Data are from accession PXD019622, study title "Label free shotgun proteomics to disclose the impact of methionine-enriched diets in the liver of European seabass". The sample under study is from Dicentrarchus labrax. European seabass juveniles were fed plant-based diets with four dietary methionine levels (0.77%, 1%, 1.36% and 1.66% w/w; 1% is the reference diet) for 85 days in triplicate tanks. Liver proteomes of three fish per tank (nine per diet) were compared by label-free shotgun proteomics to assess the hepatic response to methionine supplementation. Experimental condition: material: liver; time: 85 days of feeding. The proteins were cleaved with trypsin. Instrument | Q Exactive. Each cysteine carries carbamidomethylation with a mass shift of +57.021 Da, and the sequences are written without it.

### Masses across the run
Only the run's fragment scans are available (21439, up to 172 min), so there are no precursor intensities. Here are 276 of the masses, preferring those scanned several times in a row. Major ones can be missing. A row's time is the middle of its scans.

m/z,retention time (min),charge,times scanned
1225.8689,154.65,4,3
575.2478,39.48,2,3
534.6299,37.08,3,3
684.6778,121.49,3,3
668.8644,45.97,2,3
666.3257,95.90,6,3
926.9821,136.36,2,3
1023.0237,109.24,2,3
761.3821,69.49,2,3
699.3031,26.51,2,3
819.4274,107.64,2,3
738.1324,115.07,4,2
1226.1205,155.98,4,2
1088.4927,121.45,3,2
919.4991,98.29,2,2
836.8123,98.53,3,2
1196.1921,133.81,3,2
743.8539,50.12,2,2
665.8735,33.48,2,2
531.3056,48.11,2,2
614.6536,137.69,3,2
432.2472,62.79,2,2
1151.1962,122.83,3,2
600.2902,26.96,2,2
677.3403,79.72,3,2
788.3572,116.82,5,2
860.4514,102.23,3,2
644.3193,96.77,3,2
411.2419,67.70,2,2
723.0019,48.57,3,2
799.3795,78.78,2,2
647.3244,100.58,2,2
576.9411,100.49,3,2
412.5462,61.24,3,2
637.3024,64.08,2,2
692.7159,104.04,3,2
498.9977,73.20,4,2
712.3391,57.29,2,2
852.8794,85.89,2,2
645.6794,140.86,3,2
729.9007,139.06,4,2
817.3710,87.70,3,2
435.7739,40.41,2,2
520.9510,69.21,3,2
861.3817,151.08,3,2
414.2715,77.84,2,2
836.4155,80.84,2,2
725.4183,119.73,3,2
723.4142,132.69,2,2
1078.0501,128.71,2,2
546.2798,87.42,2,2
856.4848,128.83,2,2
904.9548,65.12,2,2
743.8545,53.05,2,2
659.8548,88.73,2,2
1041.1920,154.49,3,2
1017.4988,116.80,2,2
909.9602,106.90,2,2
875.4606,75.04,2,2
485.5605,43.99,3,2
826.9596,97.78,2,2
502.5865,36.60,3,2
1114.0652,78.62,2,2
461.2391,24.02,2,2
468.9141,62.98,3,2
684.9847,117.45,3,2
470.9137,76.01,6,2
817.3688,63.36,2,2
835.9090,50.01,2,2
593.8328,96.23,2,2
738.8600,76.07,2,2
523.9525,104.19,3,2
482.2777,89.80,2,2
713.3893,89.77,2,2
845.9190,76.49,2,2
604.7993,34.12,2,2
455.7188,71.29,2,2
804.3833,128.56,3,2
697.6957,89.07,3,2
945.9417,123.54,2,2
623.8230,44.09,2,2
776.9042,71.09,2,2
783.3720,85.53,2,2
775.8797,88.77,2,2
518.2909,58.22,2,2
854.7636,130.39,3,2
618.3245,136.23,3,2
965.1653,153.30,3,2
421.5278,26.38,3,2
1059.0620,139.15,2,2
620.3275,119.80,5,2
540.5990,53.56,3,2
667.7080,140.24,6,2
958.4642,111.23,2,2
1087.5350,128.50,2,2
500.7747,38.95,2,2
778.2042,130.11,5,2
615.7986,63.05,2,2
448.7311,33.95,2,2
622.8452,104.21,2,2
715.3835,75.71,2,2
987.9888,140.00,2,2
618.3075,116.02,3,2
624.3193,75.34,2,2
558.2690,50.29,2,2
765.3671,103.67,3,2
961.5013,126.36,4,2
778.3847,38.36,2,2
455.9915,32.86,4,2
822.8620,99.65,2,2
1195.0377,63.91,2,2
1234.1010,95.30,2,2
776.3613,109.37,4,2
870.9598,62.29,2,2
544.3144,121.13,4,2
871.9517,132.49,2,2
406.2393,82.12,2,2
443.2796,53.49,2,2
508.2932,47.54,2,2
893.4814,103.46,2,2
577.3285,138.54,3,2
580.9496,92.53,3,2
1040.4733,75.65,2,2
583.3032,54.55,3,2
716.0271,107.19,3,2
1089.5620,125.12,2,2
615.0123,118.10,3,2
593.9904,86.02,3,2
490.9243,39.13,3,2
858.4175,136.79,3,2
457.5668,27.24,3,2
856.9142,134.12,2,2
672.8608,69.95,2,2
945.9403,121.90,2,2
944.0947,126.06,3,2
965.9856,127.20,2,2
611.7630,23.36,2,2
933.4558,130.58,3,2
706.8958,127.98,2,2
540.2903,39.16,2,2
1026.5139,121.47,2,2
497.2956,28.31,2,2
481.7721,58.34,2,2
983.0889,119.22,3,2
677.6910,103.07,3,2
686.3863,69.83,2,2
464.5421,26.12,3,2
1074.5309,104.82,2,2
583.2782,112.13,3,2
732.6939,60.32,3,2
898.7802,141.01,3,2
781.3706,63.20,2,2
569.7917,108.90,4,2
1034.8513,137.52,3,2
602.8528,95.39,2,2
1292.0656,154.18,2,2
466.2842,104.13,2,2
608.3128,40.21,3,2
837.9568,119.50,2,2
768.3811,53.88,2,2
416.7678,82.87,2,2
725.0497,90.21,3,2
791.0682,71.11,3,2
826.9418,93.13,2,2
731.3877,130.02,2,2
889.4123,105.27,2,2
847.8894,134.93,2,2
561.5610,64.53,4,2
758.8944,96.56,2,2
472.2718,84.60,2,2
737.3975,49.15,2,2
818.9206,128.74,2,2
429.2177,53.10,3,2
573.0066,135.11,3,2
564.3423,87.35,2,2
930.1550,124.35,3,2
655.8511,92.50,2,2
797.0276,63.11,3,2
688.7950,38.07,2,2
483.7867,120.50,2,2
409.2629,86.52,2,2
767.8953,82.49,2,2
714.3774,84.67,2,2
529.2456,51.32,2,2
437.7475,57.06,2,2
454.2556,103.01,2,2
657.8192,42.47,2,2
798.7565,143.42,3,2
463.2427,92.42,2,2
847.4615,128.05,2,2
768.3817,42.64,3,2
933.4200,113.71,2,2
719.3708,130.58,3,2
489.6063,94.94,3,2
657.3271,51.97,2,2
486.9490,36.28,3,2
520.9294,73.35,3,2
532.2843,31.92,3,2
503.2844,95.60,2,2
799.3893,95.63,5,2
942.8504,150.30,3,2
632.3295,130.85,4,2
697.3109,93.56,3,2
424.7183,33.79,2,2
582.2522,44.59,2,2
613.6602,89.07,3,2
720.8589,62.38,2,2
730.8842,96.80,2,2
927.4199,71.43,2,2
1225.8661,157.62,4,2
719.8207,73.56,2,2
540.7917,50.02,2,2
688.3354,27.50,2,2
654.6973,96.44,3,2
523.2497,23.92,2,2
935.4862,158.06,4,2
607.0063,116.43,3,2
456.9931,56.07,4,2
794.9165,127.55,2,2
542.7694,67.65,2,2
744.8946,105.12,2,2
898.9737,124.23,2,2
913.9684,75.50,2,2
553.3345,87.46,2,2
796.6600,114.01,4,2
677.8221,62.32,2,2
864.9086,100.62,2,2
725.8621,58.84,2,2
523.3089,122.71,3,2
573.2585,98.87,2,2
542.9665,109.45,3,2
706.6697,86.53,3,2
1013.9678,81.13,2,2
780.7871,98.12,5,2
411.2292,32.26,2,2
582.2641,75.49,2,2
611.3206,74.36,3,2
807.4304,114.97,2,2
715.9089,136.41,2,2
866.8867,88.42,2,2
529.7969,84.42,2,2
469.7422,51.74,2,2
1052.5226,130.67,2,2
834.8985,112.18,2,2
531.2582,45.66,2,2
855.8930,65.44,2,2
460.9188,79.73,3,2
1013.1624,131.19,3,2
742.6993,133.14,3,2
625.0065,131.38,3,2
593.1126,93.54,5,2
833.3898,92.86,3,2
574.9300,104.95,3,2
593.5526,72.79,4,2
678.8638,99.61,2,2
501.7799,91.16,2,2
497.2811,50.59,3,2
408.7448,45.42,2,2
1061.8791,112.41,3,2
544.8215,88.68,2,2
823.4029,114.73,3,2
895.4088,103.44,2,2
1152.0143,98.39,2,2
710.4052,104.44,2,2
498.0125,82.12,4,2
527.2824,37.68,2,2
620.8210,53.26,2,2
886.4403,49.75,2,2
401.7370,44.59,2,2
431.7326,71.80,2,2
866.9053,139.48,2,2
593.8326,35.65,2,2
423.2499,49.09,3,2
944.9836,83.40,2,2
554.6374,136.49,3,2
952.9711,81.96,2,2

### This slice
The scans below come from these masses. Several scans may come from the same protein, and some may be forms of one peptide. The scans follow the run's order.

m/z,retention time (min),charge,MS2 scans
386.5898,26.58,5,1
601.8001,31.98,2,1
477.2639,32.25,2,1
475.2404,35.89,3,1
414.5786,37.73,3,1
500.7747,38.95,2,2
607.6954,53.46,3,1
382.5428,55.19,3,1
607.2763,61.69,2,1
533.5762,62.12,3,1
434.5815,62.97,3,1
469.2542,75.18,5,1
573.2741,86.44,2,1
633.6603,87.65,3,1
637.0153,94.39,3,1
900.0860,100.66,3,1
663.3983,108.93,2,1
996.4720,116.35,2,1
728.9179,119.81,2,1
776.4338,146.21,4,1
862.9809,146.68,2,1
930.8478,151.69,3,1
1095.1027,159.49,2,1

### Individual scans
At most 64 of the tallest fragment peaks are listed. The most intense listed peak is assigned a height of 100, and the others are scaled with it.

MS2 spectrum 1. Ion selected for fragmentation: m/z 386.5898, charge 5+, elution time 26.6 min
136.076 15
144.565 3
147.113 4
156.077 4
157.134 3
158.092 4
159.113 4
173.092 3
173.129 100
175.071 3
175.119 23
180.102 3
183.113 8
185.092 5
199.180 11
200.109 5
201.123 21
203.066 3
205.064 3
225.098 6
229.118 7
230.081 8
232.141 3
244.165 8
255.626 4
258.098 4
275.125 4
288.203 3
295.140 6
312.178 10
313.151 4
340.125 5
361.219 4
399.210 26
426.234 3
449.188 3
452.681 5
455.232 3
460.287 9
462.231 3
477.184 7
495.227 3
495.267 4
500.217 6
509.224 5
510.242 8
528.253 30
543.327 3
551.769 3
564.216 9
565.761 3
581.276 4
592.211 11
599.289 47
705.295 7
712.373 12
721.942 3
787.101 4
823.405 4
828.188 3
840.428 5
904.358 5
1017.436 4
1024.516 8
Fragment matches:
* 173.129 = a2
* 599.289 = y5
* 528.253 = y4
* 399.210 = y3
* 175.119 = y1
* 201.123 = b2
* 712.373 = y6
* 312.178 = y2
* 183.113 = b2-H2O
* 510.242 = y4-H2O
* 1024.516 = y9
* 229.118 = internal LD
* 477.184 = internal SDHH
* 225.098 = internal SH
* 295.140 = internal PSQ-H2O
* 200.109 = y3++
* 340.125 = internal SDH
* 185.092 = internal PS
* 840.428 = y7
* 255.626 = y4-H2O++
* 581.276 = y5-H2O
* 158.092 = y1-NH3
* 313.151 = internal PSQ
* 823.405 = y7-NH3
* 275.125 = internal HH
* 175.071 = internal DS-CO
* 455.232 = y8-H2O++
* 426.234 = internal PSQI
* 203.066 = internal DS
Candidate: SLLDSDHHPSQIAESHR, 99%
Source protein: Histidine ammonia-lyase (hal, A0A8C4IAH0)

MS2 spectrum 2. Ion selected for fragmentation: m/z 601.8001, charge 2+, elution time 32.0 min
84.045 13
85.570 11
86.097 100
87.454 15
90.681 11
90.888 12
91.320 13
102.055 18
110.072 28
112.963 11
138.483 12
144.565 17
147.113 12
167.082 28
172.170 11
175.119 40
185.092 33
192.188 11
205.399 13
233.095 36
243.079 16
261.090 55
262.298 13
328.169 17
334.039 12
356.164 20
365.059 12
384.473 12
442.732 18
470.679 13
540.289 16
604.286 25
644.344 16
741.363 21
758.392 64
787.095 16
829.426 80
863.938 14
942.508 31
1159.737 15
Fragment matches:
* 86.097 = immonium L/I
* 829.426 = y7
* 758.392 = y6
* 261.090 = b2
* 175.119 = y1
* 233.095 = a2
* 942.508 = y8
* 741.363 = y6-NH3
* 356.164 = b3-H2O
* 102.055 = a1
* 644.344 = y5
* 243.079 = b2-H2O
* 84.045 = immonium E-H2O
Candidate: EMIANQNNLR, 99%
Source protein: Leucine--tRNA ligase, cytoplasmic (LOC127363473, A0A8C4GK88)

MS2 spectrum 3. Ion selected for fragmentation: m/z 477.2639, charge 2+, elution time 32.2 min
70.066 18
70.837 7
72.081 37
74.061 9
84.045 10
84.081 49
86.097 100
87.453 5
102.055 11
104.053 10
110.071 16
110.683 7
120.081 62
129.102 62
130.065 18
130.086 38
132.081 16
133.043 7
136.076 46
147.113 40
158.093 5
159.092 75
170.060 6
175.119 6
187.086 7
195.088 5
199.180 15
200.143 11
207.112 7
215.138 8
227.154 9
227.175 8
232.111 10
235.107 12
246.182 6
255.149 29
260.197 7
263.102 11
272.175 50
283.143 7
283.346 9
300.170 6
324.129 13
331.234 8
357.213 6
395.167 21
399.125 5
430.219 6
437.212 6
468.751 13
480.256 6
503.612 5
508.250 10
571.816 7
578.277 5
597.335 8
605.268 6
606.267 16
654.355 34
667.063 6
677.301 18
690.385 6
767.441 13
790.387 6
Fragment matches:
* 86.097 = immonium L/I
* 159.092 = immonium W
* 129.102 = y1-H2O
* 272.175 = a2
* 84.081 = immonium K-NH3
* 147.113 = y1
* 130.086 = y1-NH3
* 654.355 = y6
* 395.167 = internal GHEA
* 110.071 = immonium H
* 767.441 = y7
* 468.751 = parent-NH3++
* 324.129 = internal GHE
* 102.055 = immonium E
* 84.045 = immonium E-H2O
* 331.234 = y3
* 597.335 = y5
* 260.197 = y2
* 300.170 = b2
* 437.212 = internal LGHE
Candidate: WLGHEALK, 99%
Source protein: Histidine ammonia-lyase (hal, A0A8C4IAH0)

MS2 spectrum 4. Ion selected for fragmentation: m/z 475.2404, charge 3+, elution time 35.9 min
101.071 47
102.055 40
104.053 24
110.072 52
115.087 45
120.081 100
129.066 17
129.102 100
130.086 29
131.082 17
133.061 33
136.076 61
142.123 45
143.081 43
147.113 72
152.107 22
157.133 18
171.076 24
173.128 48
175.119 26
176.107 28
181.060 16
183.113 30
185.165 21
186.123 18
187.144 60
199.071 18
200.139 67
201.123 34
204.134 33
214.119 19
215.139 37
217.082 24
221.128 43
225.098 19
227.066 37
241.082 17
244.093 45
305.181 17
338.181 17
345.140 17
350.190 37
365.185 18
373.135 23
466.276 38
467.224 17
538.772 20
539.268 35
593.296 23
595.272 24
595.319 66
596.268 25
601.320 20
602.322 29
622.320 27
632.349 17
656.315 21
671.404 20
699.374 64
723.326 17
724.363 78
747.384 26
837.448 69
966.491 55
Fragment matches:
* 129.102 = y1-H2O
* 724.363 = y5
* 147.113 = y1
* 837.448 = y6
* 595.319 = y4
* 136.076 = immonium Y
* 187.144 = a2
* 966.491 = y7
* 101.071 = immonium Q
* 102.055 = immonium E
* 466.276 = y3
* 215.139 = b2
* 539.268 = y8-NH3++
* 130.086 = y1-NH3
* 373.135 = internal DQE
* 538.772 = y8-H2O++
* 345.140 = internal TDQ
Candidate: LTDQELEEYRK, 99%
Source protein: Alpha-adducin (add1, A0A8P4FZW2)

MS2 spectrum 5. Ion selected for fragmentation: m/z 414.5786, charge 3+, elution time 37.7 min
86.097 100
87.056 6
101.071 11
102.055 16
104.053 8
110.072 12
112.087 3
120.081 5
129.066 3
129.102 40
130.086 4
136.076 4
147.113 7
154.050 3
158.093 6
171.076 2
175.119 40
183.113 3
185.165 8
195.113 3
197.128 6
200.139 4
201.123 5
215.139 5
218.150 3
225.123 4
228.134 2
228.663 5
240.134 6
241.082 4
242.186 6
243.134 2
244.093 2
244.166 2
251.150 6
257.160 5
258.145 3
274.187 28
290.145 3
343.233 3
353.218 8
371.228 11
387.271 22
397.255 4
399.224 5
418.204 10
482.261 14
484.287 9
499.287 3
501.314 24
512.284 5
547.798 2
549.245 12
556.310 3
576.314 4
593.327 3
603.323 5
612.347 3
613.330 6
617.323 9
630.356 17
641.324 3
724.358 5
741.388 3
Fragment matches:
* 86.097 = immonium L/I
* 175.119 = y1
* 274.187 = y2
* 501.314 = y4
* 387.271 = y3
* 630.356 = y5
* 102.055 = immonium E
* 371.228 = b3
* 101.071 = immonium Q
* 484.287 = y4-NH3
* 353.218 = b3-H2O
* 158.093 = y1-NH3
* 87.056 = immonium N
* 242.186 = b2
* 613.330 = y5-NH3
* 240.134 = internal KE-H2O
* 257.160 = y2-NH3
* 215.139 = internal EL-CO
* 200.139 = internal NL-CO
* 225.123 = internal EL-H2O
* 258.145 = internal KE
* 343.233 = a3
* 112.087 = immonium R-NH3
* 556.310 = y9-NH3++
* 741.388 = y6-NH3
* 612.347 = y5-H2O
* 499.287 = internal KELQ
* 228.134 = internal NL
* 243.134 = internal EL
* 244.093 = internal EN
Candidate: LKELQENLVR, 99%
Source protein: Histidine ammonia-lyase (hal, A0A8C4IAH0)

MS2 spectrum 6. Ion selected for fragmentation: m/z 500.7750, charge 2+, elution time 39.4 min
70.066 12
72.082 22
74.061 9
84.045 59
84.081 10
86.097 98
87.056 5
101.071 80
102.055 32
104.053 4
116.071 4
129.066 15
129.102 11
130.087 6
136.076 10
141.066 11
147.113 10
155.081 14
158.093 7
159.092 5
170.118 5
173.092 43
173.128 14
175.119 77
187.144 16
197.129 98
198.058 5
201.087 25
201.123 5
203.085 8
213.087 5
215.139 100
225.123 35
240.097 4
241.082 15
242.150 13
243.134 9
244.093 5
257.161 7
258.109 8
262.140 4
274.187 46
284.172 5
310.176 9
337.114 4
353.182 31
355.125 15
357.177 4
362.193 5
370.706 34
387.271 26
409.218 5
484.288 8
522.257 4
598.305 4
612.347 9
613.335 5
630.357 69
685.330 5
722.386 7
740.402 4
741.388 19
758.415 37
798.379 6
Compared with scan 5, this peptide measures about 241.18 Da lighter. The peaks in common include scan 5's y1, y2, y3 and y5.
Fragment matches:
* 215.139 = a2
* 86.097 = immonium L/I
* 101.071 = immonium Q
* 175.119 = y1
* 630.357 = y5
* 84.045 = immonium E-H2O
* 274.187 = y2
* 758.415 = y6
* 225.123 = b2-H2O
* 370.706 = y6-H2O++
* 102.055 = a1
* 353.182 = b3-H2O
* 387.271 = y3
* 72.082 = immonium V
* 741.388 = y6-NH3
* 242.150 = internal LQ
* 612.347 = y5-H2O
* 243.134 = b2
* 258.109 = internal QE
* 484.288 = y4-NH3
* 257.161 = y2-NH3
* 158.093 = y1-NH3
* 613.335 = y5-NH3
* 244.093 = internal EN
* 87.056 = immonium N
* 240.097 = internal QE-H2O
* 740.402 = y6-H2O
* 357.177 = internal ENL
Candidate: ELQENLVR, 98%
Source protein: Histidine ammonia-lyase (hal, A0A8C4IAH0)

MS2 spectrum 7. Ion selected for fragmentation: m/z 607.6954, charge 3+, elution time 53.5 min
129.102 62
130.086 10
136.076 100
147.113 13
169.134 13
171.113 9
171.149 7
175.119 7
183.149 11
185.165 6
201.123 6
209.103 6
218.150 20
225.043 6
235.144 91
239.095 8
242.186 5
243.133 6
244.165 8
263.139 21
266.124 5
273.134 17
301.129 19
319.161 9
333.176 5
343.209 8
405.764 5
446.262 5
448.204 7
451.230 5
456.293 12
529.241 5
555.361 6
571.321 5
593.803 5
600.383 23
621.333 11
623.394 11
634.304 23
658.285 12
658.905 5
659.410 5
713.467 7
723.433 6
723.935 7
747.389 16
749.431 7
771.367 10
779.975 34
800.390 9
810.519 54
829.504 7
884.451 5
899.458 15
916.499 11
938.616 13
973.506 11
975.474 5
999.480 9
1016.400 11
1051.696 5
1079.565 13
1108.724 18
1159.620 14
Fragment matches:
* 136.076 = immonium Y
* 235.144 = a2
* 129.102 = y1-H2O
* 810.519 = y7
* 779.975 = y14++
* 600.383 = y5
* 263.139 = b2
* 1108.724 = y10
* 147.113 = y1
* 938.616 = y8
* 623.394 = y11++
* 130.086 = y1-NH3
* 171.113 = internal GL
* 244.165 = y2
* 829.504 = y15++
* 723.935 = y13++ iso1
* 713.467 = y6
* 209.103 = internal AH
* 723.433 = y13++
* 201.123 = internal IS
* 243.133 = internal LE
* 405.764 = y7++
* 1051.696 = y9
* 451.230 = internal LEAH
* 659.410 = y12++ iso1
* 242.186 = internal LK
* 266.124 = internal AHG
* 658.905 = y12++
Candidate: YVLEAHGLKPISLRPK, 99%
Source protein: Histidine ammonia-lyase (hal, A0A8C4IAH0)

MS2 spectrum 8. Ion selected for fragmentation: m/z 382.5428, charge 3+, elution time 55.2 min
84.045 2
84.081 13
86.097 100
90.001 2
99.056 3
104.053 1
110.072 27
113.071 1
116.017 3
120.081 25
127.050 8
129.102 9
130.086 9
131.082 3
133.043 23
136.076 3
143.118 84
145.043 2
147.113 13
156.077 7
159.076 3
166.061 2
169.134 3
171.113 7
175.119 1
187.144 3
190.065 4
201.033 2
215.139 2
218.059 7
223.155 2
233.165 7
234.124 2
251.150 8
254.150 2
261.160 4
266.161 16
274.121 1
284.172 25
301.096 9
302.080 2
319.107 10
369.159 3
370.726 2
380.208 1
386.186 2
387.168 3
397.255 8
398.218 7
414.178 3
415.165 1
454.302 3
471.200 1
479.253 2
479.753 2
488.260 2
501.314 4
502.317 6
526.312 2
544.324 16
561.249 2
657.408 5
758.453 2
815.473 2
Fragment matches:
* 86.097 = immonium L/I
* 143.118 = a2
* 110.072 = immonium H
* 120.081 = immonium F
* 284.172 = y2
* 133.043 = immonium C(cam)
* 266.161 = y2-H2O
* 544.324 = y4
* 84.081 = immonium K-NH3
* 147.113 = y1
* 319.107 = internal CGT
* 130.086 = y1-NH3
* 129.102 = y1-H2O
* 301.096 = internal CGT-H2O
* 397.255 = y3
* 251.150 = internal IH
* 398.218 = internal FIH
* 218.059 = internal CG
* 233.165 = internal IF-CO
* 171.113 = b2
* 657.408 = y5
* 190.065 = internal CG-CO
* 261.160 = internal IF
* 187.144 = internal TI-CO
* 159.076 = internal GT
* 131.082 = internal GT-CO
* 215.139 = internal TI
* 758.453 = y6
* 815.473 = y7
* 223.155 = internal IH-CO
* 479.753 = y8-H2O++ iso1
* 479.253 = y8-H2O++
* 488.260 = y8++
* 526.312 = y4-H2O
* 370.726 = y6-H2O++
* 274.121 = internal LC
* 471.200 = b5-H2O
Candidate: GLCGTIFIHK, 99%
Source protein: Triokinase/FMN cyclase (tkfc, A0A8P4K830)

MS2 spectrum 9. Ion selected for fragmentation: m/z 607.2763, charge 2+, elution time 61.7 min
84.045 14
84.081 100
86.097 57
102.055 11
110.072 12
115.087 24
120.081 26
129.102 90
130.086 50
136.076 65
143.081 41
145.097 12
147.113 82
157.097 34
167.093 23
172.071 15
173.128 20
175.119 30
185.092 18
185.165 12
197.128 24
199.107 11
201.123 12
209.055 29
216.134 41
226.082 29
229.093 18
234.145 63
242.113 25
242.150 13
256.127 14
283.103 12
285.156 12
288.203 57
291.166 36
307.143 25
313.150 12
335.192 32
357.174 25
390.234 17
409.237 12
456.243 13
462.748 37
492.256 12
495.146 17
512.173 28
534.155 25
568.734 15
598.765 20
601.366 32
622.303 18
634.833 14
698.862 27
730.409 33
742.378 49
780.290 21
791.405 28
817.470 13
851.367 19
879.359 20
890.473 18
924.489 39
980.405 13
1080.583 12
Fragment matches: no ion series assigned
Candidate: none found

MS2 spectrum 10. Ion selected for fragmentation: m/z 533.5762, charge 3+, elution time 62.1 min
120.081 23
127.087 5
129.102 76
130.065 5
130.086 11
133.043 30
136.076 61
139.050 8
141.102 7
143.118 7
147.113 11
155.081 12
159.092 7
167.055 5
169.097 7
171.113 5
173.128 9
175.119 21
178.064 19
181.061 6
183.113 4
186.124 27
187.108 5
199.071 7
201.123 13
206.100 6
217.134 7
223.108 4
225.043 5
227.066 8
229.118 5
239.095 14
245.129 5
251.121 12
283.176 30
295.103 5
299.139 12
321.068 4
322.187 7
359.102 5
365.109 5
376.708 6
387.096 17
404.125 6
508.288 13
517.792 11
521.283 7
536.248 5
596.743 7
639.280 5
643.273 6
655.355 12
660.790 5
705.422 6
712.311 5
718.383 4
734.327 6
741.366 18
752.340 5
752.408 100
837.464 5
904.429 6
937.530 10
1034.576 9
Fragment matches:
* 752.408 = y6
* 283.176 = internal PGK
* 133.043 = immonium C(cam)
* 120.081 = immonium F
* 175.119 = y1
* 387.096 = b3-H2O
* 508.288 = y4
* 655.355 = y5
* 517.792 = y9++
* 937.530 = y8
* 1034.576 = y9
* 227.066 = b2-H2O
* 322.187 = y2
* 376.708 = y6++
Candidate: EDCCPGKPFSVFR, 99%
Source protein: Leucine--tRNA ligase, cytoplasmic (LOC127363473, A0A8C4GK88)

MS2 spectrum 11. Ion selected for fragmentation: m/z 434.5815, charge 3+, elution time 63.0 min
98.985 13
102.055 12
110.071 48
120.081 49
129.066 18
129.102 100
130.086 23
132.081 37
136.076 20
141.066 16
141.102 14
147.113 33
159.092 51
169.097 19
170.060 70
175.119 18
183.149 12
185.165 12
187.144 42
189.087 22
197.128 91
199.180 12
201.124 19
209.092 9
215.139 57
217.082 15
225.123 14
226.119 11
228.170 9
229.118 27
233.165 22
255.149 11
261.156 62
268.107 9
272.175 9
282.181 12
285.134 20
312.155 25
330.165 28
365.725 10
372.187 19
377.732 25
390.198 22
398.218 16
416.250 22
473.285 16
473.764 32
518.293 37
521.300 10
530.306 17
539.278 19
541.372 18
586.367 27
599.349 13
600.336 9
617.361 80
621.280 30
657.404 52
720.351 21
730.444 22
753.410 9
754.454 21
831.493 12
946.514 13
Fragment matches:
* 129.102 = y1-H2O
* 617.361 = y5
* 261.156 = y2
* 215.139 = a2
* 518.293 = y4
* 147.113 = y1
* 473.764 = y8++
* 330.165 = internal LDT
* 312.155 = internal LDT-H2O
* 130.086 = y1-NH3
* 390.198 = y3
* 730.444 = y6
* 416.250 = y7++
* 372.187 = y3-H2O
* 530.306 = y9++
* 225.123 = b2-H2O
* 599.349 = y5-H2O
* 946.514 = y8
* 102.055 = a1
* 831.493 = y7
* 365.725 = y6++
* 600.336 = y5-NH3
Candidate: ELLDTIVKENK, 99%
Source protein: Histidine ammonia-lyase (hal, A0A8C4IAH0)

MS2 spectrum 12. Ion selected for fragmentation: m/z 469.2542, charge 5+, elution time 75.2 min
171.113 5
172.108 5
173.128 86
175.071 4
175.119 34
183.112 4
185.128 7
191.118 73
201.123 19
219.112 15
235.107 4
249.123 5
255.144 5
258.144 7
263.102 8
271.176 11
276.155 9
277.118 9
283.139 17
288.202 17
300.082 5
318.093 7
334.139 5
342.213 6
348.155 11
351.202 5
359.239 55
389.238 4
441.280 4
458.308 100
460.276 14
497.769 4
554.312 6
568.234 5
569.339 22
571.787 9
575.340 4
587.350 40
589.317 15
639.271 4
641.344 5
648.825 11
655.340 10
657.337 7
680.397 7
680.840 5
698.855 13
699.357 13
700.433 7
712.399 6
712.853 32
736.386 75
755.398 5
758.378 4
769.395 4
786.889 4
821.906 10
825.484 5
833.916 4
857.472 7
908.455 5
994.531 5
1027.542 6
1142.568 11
Fragment matches:
* 458.308 = y4
* 191.118 = a2
* 359.239 = y3
* 587.350 = y5
* 175.119 = y1
* 569.339 = y5-H2O
* 288.202 = y2
* 283.139 = internal PGQ
* 219.112 = b2
* 271.176 = y2-NH3
* 821.906 = b15++
* 263.102 = internal FD
* 318.093 = internal DSD
* 185.128 = internal AL
* 700.433 = y6
* 342.213 = y3-NH3
* 680.840 = b12++
* 171.113 = internal VA
* 334.139 = b3
* 300.082 = internal DSD-H2O
* 235.107 = internal FD-CO
* 441.280 = y4-NH3
Candidate: AFDSDIHALRPHPGQIEVALR, 90%
Source protein: Histidine ammonia-lyase (hal, A0A8C4IAH0)
Probable second peptide in the scan: SLFEAIEK, 2+, precursor 468.76. Ions: b2 201.123, y2 276.155, y3 389.238, y4 460.276, y5 589.317, y6 736.386

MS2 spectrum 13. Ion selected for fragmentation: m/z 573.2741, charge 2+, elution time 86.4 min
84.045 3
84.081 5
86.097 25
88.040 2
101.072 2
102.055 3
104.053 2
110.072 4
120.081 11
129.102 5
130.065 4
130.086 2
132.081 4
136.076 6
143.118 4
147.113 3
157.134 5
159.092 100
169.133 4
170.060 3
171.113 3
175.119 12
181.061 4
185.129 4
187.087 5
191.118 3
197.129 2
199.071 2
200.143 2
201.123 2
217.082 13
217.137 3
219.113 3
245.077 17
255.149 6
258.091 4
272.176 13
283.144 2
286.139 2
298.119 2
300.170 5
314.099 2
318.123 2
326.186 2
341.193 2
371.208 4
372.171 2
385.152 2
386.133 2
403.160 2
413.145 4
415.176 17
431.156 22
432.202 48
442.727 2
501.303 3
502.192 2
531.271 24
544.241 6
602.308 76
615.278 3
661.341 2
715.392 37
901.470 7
Fragment matches:
* 159.092 = immonium W
* 602.308 = y5
* 432.202 = y3
* 715.392 = y6
* 86.097 = immonium L/I
* 531.271 = y4
* 431.156 = b3
* 415.176 = y3-NH3
* 245.077 = b2
* 272.176 = internal WL-CO
* 217.082 = a2
* 175.119 = y1
* 901.470 = y7
* 544.241 = b4
* 300.170 = internal WL
* 157.134 = internal LA-CO
* 169.133 = internal VP-CO
* 371.208 = internal WLA
* 185.129 = internal LA
* 413.145 = b3-H2O
* 258.091 = internal PC
* 143.118 = internal AV-CO
* 84.045 = immonium E-H2O
* 615.278 = b5
* 102.055 = immonium E
* 171.113 = internal AV
* 197.129 = internal VP
* 318.123 = y2-NH3
* 442.727 = y7-NH3++
* 88.040 = a1
* 403.160 = a3
Candidate: DEWLAVPCR, 99%
Source protein: Histidine ammonia-lyase (hal, A0A8C4IAH0)

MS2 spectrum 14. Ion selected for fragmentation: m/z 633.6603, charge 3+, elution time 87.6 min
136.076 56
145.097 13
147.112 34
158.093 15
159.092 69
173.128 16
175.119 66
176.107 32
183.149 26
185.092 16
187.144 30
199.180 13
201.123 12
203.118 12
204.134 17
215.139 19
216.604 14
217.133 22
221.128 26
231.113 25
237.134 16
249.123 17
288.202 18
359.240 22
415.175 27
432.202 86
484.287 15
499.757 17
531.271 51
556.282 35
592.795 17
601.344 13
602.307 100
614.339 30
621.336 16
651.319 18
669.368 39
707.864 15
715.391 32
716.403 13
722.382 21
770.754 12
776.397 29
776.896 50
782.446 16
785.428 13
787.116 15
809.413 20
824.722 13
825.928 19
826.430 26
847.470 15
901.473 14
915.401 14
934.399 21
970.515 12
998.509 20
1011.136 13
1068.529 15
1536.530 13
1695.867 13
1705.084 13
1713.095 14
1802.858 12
Compared with scan 13, the neutral mass is about 753.43 Da heavier. Shared peaks include that scan's y1, y3, y4, y5, y6 and y7. Moved by the same mass: scan 13's b2 to 998.509 (b8 here).
Fragment matches:
* 602.307 = y5
* 432.202 = y3
* 159.092 = immonium W
* 175.119 = y1
* 531.271 = y4
* 776.896 = y12++ iso1
* 715.391 = y6
* 776.397 = y12++
* 415.175 = y3-NH3
* 221.128 = a2
* 826.430 = y13++ iso1
* 231.113 = b2-H2O
* 998.509 = b8
* 825.928 = y13++
* 651.319 = y10++
* 592.795 = b9++
* 249.123 = b2
* 499.757 = b8++
* 173.128 = internal TV-CO
* 237.134 = internal VH
* 158.093 = y1-NH3
* 707.864 = y11++
* 901.473 = y7
* 216.604 = y3++
* 201.123 = internal TV
* 970.515 = a8
Candidate: FTVHIRDEWLAVPCR, 99%
Source protein: Histidine ammonia-lyase (hal, A0A8C4IAH0)

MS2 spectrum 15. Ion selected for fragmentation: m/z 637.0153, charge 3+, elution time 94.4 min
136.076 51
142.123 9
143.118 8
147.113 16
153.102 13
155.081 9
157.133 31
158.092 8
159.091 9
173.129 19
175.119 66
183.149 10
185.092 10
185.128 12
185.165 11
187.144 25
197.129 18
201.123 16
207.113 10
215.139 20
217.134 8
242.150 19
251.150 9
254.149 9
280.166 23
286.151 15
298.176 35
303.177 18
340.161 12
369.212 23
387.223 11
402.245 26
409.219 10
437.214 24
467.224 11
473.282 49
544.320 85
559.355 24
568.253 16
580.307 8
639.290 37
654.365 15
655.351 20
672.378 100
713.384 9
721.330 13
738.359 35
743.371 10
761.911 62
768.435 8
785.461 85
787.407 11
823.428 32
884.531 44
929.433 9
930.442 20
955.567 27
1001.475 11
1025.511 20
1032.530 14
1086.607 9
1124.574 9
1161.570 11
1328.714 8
Fragment matches:
* 672.378 = y6
* 544.320 = y5
* 785.461 = y7
* 175.119 = y1
* 761.911 = y15++
* 473.282 = y4
* 884.531 = y8
* 298.176 = b3-H2O
* 823.428 = b9
* 955.567 = y9
* 402.245 = y3
* 187.144 = a2
* 437.214 = internal PPGGQ
* 369.212 = b4-H2O
* 655.351 = y6-NH3
* 215.139 = b2
* 1025.511 = b11
* 242.150 = internal LQ
* 303.177 = y2
* 197.129 = b2-H2O
* 568.253 = internal PPGGQM
* 286.151 = y2-NH3
* 340.161 = internal PGGQ
* 387.223 = b4
* 155.081 = internal PG
* 713.384 = y14++
* 1124.574 = b12
* 1086.607 = y10
* 1328.714 = y13
* 768.435 = y7-NH3
* 158.092 = y1-NH3
Candidate: LTTAPPGGQMAVLQAAVQR, 99%
Source protein: Triokinase/FMN cyclase (tkfc, A0A8P4K830)

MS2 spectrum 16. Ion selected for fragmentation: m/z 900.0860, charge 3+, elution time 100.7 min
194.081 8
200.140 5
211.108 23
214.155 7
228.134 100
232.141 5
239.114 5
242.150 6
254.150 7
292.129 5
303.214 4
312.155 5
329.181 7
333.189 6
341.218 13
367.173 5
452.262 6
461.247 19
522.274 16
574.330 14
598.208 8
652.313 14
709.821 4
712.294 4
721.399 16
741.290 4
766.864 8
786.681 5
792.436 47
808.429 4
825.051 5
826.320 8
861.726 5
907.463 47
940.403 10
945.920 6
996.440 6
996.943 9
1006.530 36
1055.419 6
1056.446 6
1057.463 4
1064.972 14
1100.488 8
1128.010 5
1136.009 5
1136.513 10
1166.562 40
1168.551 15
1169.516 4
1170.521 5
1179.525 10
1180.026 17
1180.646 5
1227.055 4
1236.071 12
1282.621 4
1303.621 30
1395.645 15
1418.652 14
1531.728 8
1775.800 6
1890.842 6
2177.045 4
Fragment matches:
* 228.134 = b2
* 792.436 = y7
* 907.463 = y8
* 1166.562 = y10
* 1006.530 = y9
* 1303.621 = y11
* 211.108 = b2-NH3
* 461.247 = y4
* 1180.026 = y21++ iso1
* 721.399 = y6
* 1395.645 = b13
* 652.313 = y11++
* 1064.972 = y18++
* 574.330 = y5
* 1418.652 = y12
* 341.218 = b3
* 1236.071 = y22++
* 1179.525 = y21++
* 1136.513 = y20++ iso1
* 996.943 = y17++ iso1
* 1100.488 = y19++
* 1531.728 = y13
* 214.155 = internal QI-CO
* 329.181 = internal QIS
* 1775.800 = y15
* 996.440 = y17++
* 333.189 = y3
* 945.920 = y16++
* 242.150 = internal QI
* 1890.842 = y16
* 786.681 = y21+++
* 232.141 = y2
* 200.140 = a2
* 1136.009 = y20++
* 239.114 = internal HT
* 367.173 = internal SAAH
* 1170.521 = y21-H2O++
* 1227.055 = y22-H2O++
* 808.429 = b8
* 709.821 = y12++
Candidate: VQISAAHTDEDIDHCVDAFIQTGR, 99%
Source protein: 2-amino-3-ketobutyrate coenzyme A ligase, mitochondrial (gcat, A0A8P4GJ67)

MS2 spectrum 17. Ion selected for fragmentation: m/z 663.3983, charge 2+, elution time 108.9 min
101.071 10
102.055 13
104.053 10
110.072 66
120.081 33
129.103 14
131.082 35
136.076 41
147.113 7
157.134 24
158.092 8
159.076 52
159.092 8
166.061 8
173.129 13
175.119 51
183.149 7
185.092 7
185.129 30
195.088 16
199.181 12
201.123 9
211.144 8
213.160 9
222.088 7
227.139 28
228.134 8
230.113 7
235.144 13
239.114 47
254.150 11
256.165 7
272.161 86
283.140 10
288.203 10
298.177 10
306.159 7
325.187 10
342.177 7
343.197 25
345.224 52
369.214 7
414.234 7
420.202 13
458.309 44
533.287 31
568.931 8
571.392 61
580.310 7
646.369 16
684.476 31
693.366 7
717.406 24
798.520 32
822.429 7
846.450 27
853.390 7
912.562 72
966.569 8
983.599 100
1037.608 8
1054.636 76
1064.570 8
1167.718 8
Fragment matches:
* 983.599 = y9
* 272.161 = b3
* 1054.636 = y10
* 912.562 = y8
* 571.392 = y5
* 345.224 = y3
* 159.076 = b2
* 175.119 = y1
* 458.309 = y4
* 131.082 = a2
* 798.520 = y7
* 684.476 = y6
* 185.129 = internal AL
* 343.197 = b4
* 157.134 = internal AL-CO
* 254.150 = b3-H2O
* 288.203 = y2
* 325.187 = b4-H2O
* 966.569 = y9-NH3
* 1167.718 = y11
* 1037.608 = y10-NH3
* 158.092 = y1-NH3
* 228.134 = internal NL
* 414.234 = b5
* 256.165 = internal ALA
* 342.177 = internal NNL
Candidate: SALAANNLLLGLR, 99%
Source protein: Glyoxylate reductase/hydroxypyruvate reductase (grhprb, A0A8C4IWT2)

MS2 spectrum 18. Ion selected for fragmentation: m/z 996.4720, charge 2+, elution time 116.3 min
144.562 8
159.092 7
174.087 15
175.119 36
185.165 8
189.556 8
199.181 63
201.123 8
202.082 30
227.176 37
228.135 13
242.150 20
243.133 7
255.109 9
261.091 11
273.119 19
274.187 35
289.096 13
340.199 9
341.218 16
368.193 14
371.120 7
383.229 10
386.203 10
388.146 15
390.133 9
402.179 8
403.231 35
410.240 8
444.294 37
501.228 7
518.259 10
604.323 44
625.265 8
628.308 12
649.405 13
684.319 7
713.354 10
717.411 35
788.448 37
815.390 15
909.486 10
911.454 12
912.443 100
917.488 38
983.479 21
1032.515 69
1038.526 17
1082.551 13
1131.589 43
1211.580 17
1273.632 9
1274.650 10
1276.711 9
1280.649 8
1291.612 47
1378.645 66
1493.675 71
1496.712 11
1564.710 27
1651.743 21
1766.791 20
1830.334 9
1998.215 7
Fragment matches:
* 1493.675 = y13
* 1032.515 = y9
* 1378.645 = y12
* 199.181 = a2
* 1291.612 = y11
* 604.323 = y5
* 1131.589 = y10
* 917.488 = y8
* 788.448 = y7
* 444.294 = y4
* 227.176 = b2
* 175.119 = y1
* 274.187 = y2
* 717.411 = y6
* 202.082 = internal NS
* 1564.710 = y14
* 1651.743 = y15
* 273.119 = internal NSA
* 341.218 = b3
* 174.087 = internal NS-CO
* 388.146 = internal NSAD
* 228.135 = internal IN
* 386.203 = internal INSA
* 255.109 = internal NSA-H2O
* 410.240 = b4-H2O
* 402.179 = internal ALCG
* 684.319 = b7-NH3
Candidate: LINSADSCVDEALCGLVR, 90%
Source protein: Triokinase/FMN cyclase (tkfc, A0A8P4K830)

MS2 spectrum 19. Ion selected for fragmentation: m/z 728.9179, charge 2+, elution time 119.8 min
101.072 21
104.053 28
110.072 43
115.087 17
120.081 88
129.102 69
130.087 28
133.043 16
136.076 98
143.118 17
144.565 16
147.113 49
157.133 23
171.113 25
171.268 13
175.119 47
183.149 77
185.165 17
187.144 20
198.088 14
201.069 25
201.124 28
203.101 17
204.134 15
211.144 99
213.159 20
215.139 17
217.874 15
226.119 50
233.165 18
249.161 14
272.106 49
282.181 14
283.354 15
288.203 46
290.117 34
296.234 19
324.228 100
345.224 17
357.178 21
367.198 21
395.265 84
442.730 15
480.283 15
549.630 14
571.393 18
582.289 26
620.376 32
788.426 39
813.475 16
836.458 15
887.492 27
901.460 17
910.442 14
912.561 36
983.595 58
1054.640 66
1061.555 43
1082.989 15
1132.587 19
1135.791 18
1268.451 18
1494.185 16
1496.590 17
Against scan 17, the neutral mass is about 131.04 Da heavier. Recurring here: that scan's y1, y2, y3, y5, y8, y9 and y10. Shifted by that mass: scan 17's b2 to 290.117 (b3 here).
Fragment matches:
* 1054.640 = y10
* 983.595 = y9
* 272.106 = b3-H2O
* 175.119 = y1
* 288.203 = y2
* 912.561 = y8
* 290.117 = b3
* 104.053 = immonium M
* 201.069 = b2-H2O
* 571.393 = y5
* 345.224 = y3
Candidate: MSALAANNLLLGLR, 99%
Source protein: Glyoxylate reductase/hydroxypyruvate reductase (grhprb, A0A8C4IWT2)

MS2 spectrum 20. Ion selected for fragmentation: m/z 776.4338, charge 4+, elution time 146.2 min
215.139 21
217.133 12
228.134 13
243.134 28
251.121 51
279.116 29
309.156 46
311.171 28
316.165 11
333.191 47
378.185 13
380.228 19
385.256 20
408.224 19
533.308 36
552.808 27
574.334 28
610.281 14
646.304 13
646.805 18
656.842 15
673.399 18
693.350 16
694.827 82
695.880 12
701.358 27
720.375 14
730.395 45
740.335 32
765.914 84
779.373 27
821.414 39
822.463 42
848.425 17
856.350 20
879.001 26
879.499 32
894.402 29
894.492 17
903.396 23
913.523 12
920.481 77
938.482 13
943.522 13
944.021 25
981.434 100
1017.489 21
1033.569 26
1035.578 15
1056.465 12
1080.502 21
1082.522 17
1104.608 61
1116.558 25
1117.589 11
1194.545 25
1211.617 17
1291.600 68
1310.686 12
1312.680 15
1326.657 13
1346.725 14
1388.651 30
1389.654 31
Fragment matches:
* 765.914 = y13++
* 920.481 = b8
* 1104.608 = b10
* 730.395 = y12++
* 822.463 = b15++
* 821.414 = b7
* 879.499 = y15++ iso1
* 552.808 = b10++
* 1033.569 = b9
* 879.001 = y15++
* 944.021 = y16++ iso1
* 385.256 = y3
* 693.350 = b6
* 1035.578 = y18++
* 1346.725 = b12
* 943.522 = y16++
* 913.523 = y7-NH3
Candidate: VVEHVEQVLAIELLAACQGIEFLRPLR, 90%
Source protein: Histidine ammonia-lyase (hal, A0A8C4IAH0)

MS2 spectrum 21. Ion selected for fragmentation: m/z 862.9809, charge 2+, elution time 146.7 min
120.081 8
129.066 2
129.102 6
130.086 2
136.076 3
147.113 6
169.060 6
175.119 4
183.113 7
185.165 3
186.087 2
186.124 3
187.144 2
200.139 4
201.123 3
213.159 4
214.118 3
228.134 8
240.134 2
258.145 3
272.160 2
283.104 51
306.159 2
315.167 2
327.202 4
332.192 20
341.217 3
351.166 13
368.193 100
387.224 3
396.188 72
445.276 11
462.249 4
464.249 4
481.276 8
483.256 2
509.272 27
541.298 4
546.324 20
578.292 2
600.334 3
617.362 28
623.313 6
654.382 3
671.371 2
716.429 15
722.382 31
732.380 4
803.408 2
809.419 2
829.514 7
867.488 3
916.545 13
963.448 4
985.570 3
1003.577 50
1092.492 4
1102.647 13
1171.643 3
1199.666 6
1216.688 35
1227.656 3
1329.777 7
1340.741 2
Fragment matches: no ion series assigned
Candidate: no reliable match

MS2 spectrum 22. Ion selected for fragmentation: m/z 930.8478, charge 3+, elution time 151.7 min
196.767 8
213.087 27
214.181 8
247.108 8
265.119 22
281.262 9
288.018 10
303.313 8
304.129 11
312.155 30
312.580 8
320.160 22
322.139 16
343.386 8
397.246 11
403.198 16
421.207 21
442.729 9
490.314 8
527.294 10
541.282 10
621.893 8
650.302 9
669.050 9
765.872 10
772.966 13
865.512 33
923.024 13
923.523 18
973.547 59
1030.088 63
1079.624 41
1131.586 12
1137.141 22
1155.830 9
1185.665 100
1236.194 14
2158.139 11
Fragment matches:
* 1185.665 = y22++
* 1030.088 = y19++
* 973.547 = y18++
* 1079.624 = y20++
* 865.512 = y16++
* 312.155 = internal PDV
* 213.087 = internal PD
* 265.119 = internal YT
* 1137.141 = y21++
* 320.160 = b3
* 421.207 = b4
* 923.523 = y17++ iso1
* 403.198 = b4-H2O
* 322.139 = internal GYT
* 1236.194 = y23++
* 923.024 = y17++
* 304.129 = internal GYT-H2O
* 247.108 = internal YT-H2O
Candidate: VGYTPDVLTDSVAELTVALLLTTSRR, 90%
Source protein: Glyoxylate reductase/hydroxypyruvate reductase (grhprb, A0A8C4IWT2)

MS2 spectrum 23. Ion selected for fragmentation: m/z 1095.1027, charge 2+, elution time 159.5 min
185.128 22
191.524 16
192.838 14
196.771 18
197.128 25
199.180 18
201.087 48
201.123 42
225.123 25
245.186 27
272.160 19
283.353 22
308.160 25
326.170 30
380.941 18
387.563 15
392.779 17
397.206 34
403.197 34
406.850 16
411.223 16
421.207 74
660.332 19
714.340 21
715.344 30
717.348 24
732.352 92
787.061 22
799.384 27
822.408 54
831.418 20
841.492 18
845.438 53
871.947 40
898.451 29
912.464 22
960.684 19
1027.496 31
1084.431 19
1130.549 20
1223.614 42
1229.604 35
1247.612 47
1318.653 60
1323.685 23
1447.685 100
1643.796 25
Fragment matches:
* 1447.685 = b14
* 732.352 = b7
* 421.207 = b4
* 1318.653 = b13
* 845.438 = b8
* 201.087 = internal AE
* 1247.612 = b12
* 201.123 = internal TV
* 1229.604 = b12-H2O
* 403.197 = b4-H2O
* 245.186 = y2
* 185.128 = internal AL
* 714.340 = b7-H2O
* 272.160 = internal TVA
Candidate: VGYTPDVLTDSVAELTVALLL, 90%
Source protein: Glyoxylate reductase/hydroxypyruvate reductase (grhprb, A0A8C4IWT2)

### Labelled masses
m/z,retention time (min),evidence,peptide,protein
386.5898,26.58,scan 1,SLLDSDHHPSQIAESHR,hal
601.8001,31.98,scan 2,EMIANQNNLR,"Leucine--tRNA ligase, cytoplasmic (A0A8C4GK88)"
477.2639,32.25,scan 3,WLGHEALK,hal
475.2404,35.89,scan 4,LTDQELEEYRK,add1
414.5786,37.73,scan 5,LKELQENLVR,hal
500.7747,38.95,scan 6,ELQENLVR,hal
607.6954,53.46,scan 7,YVLEAHGLKPISLRPK,hal
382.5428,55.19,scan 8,GLCGTIFIHK,tkfc
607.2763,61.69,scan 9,not assigned,-
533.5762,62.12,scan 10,EDCCPGKPFSVFR,"Leucine--tRNA ligase, cytoplasmic (A0A8C4GK88)"
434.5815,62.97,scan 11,ELLDTIVKENK,hal
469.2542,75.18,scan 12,AFDSDIHALRPHPGQIEVALR,hal
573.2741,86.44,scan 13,DEWLAVPCR,hal
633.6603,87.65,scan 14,FTVHIRDEWLAVPCR,hal
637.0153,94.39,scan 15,LTTAPPGGQMAVLQAAVQR,tkfc
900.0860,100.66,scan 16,VQISAAHTDEDIDHCVDAFIQTGR,gcat
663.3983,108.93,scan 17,SALAANNLLLGLR,grhprb
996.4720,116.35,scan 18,LINSADSCVDEALCGLVR,tkfc
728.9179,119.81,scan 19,MSALAANNLLLGLR,grhprb
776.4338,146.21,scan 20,VVEHVEQVLAIELLAACQGIEFLRPLR,hal
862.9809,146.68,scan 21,not assigned,-
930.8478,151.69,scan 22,VGYTPDVLTDSVAELTVALLLTTSRR,grhprb
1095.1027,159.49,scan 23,VGYTPDVLTDSVAELTVALLL,grhprb

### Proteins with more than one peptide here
- Scans 1, 3, 5, 6, 7, 11, 12, 13, 14 and 20: 10 peptides of Histidine ammonia-lyase (hal, A0A8C4IAH0). These scans cover residues 4-18, 26-33, 151-161, 183-192, 285-300, 347-367, 370-386 and 545-571 of its 654 residues.
- Scans 2 and 10: 2 peptides of Leucine--tRNA ligase, cytoplasmic (LOC127363473, A0A8C4GK88). These scans cover residues 893-902 and 1167-1179 of its 1293 residues.
- Scans 8, 15 and 18: 3 peptides of Triokinase/FMN cyclase (tkfc, A0A8P4K830). These scans cover residues 7-24, 154-163 and 511-529 of its 580 residues.
- Scans 17, 19, 22 and 23: 4 peptides of Glyoxylate reductase/hydroxypyruvate reductase (grhprb, A0A8C4IWT2). These scans cover residues 131-156 and 336-349 of its 359 residues.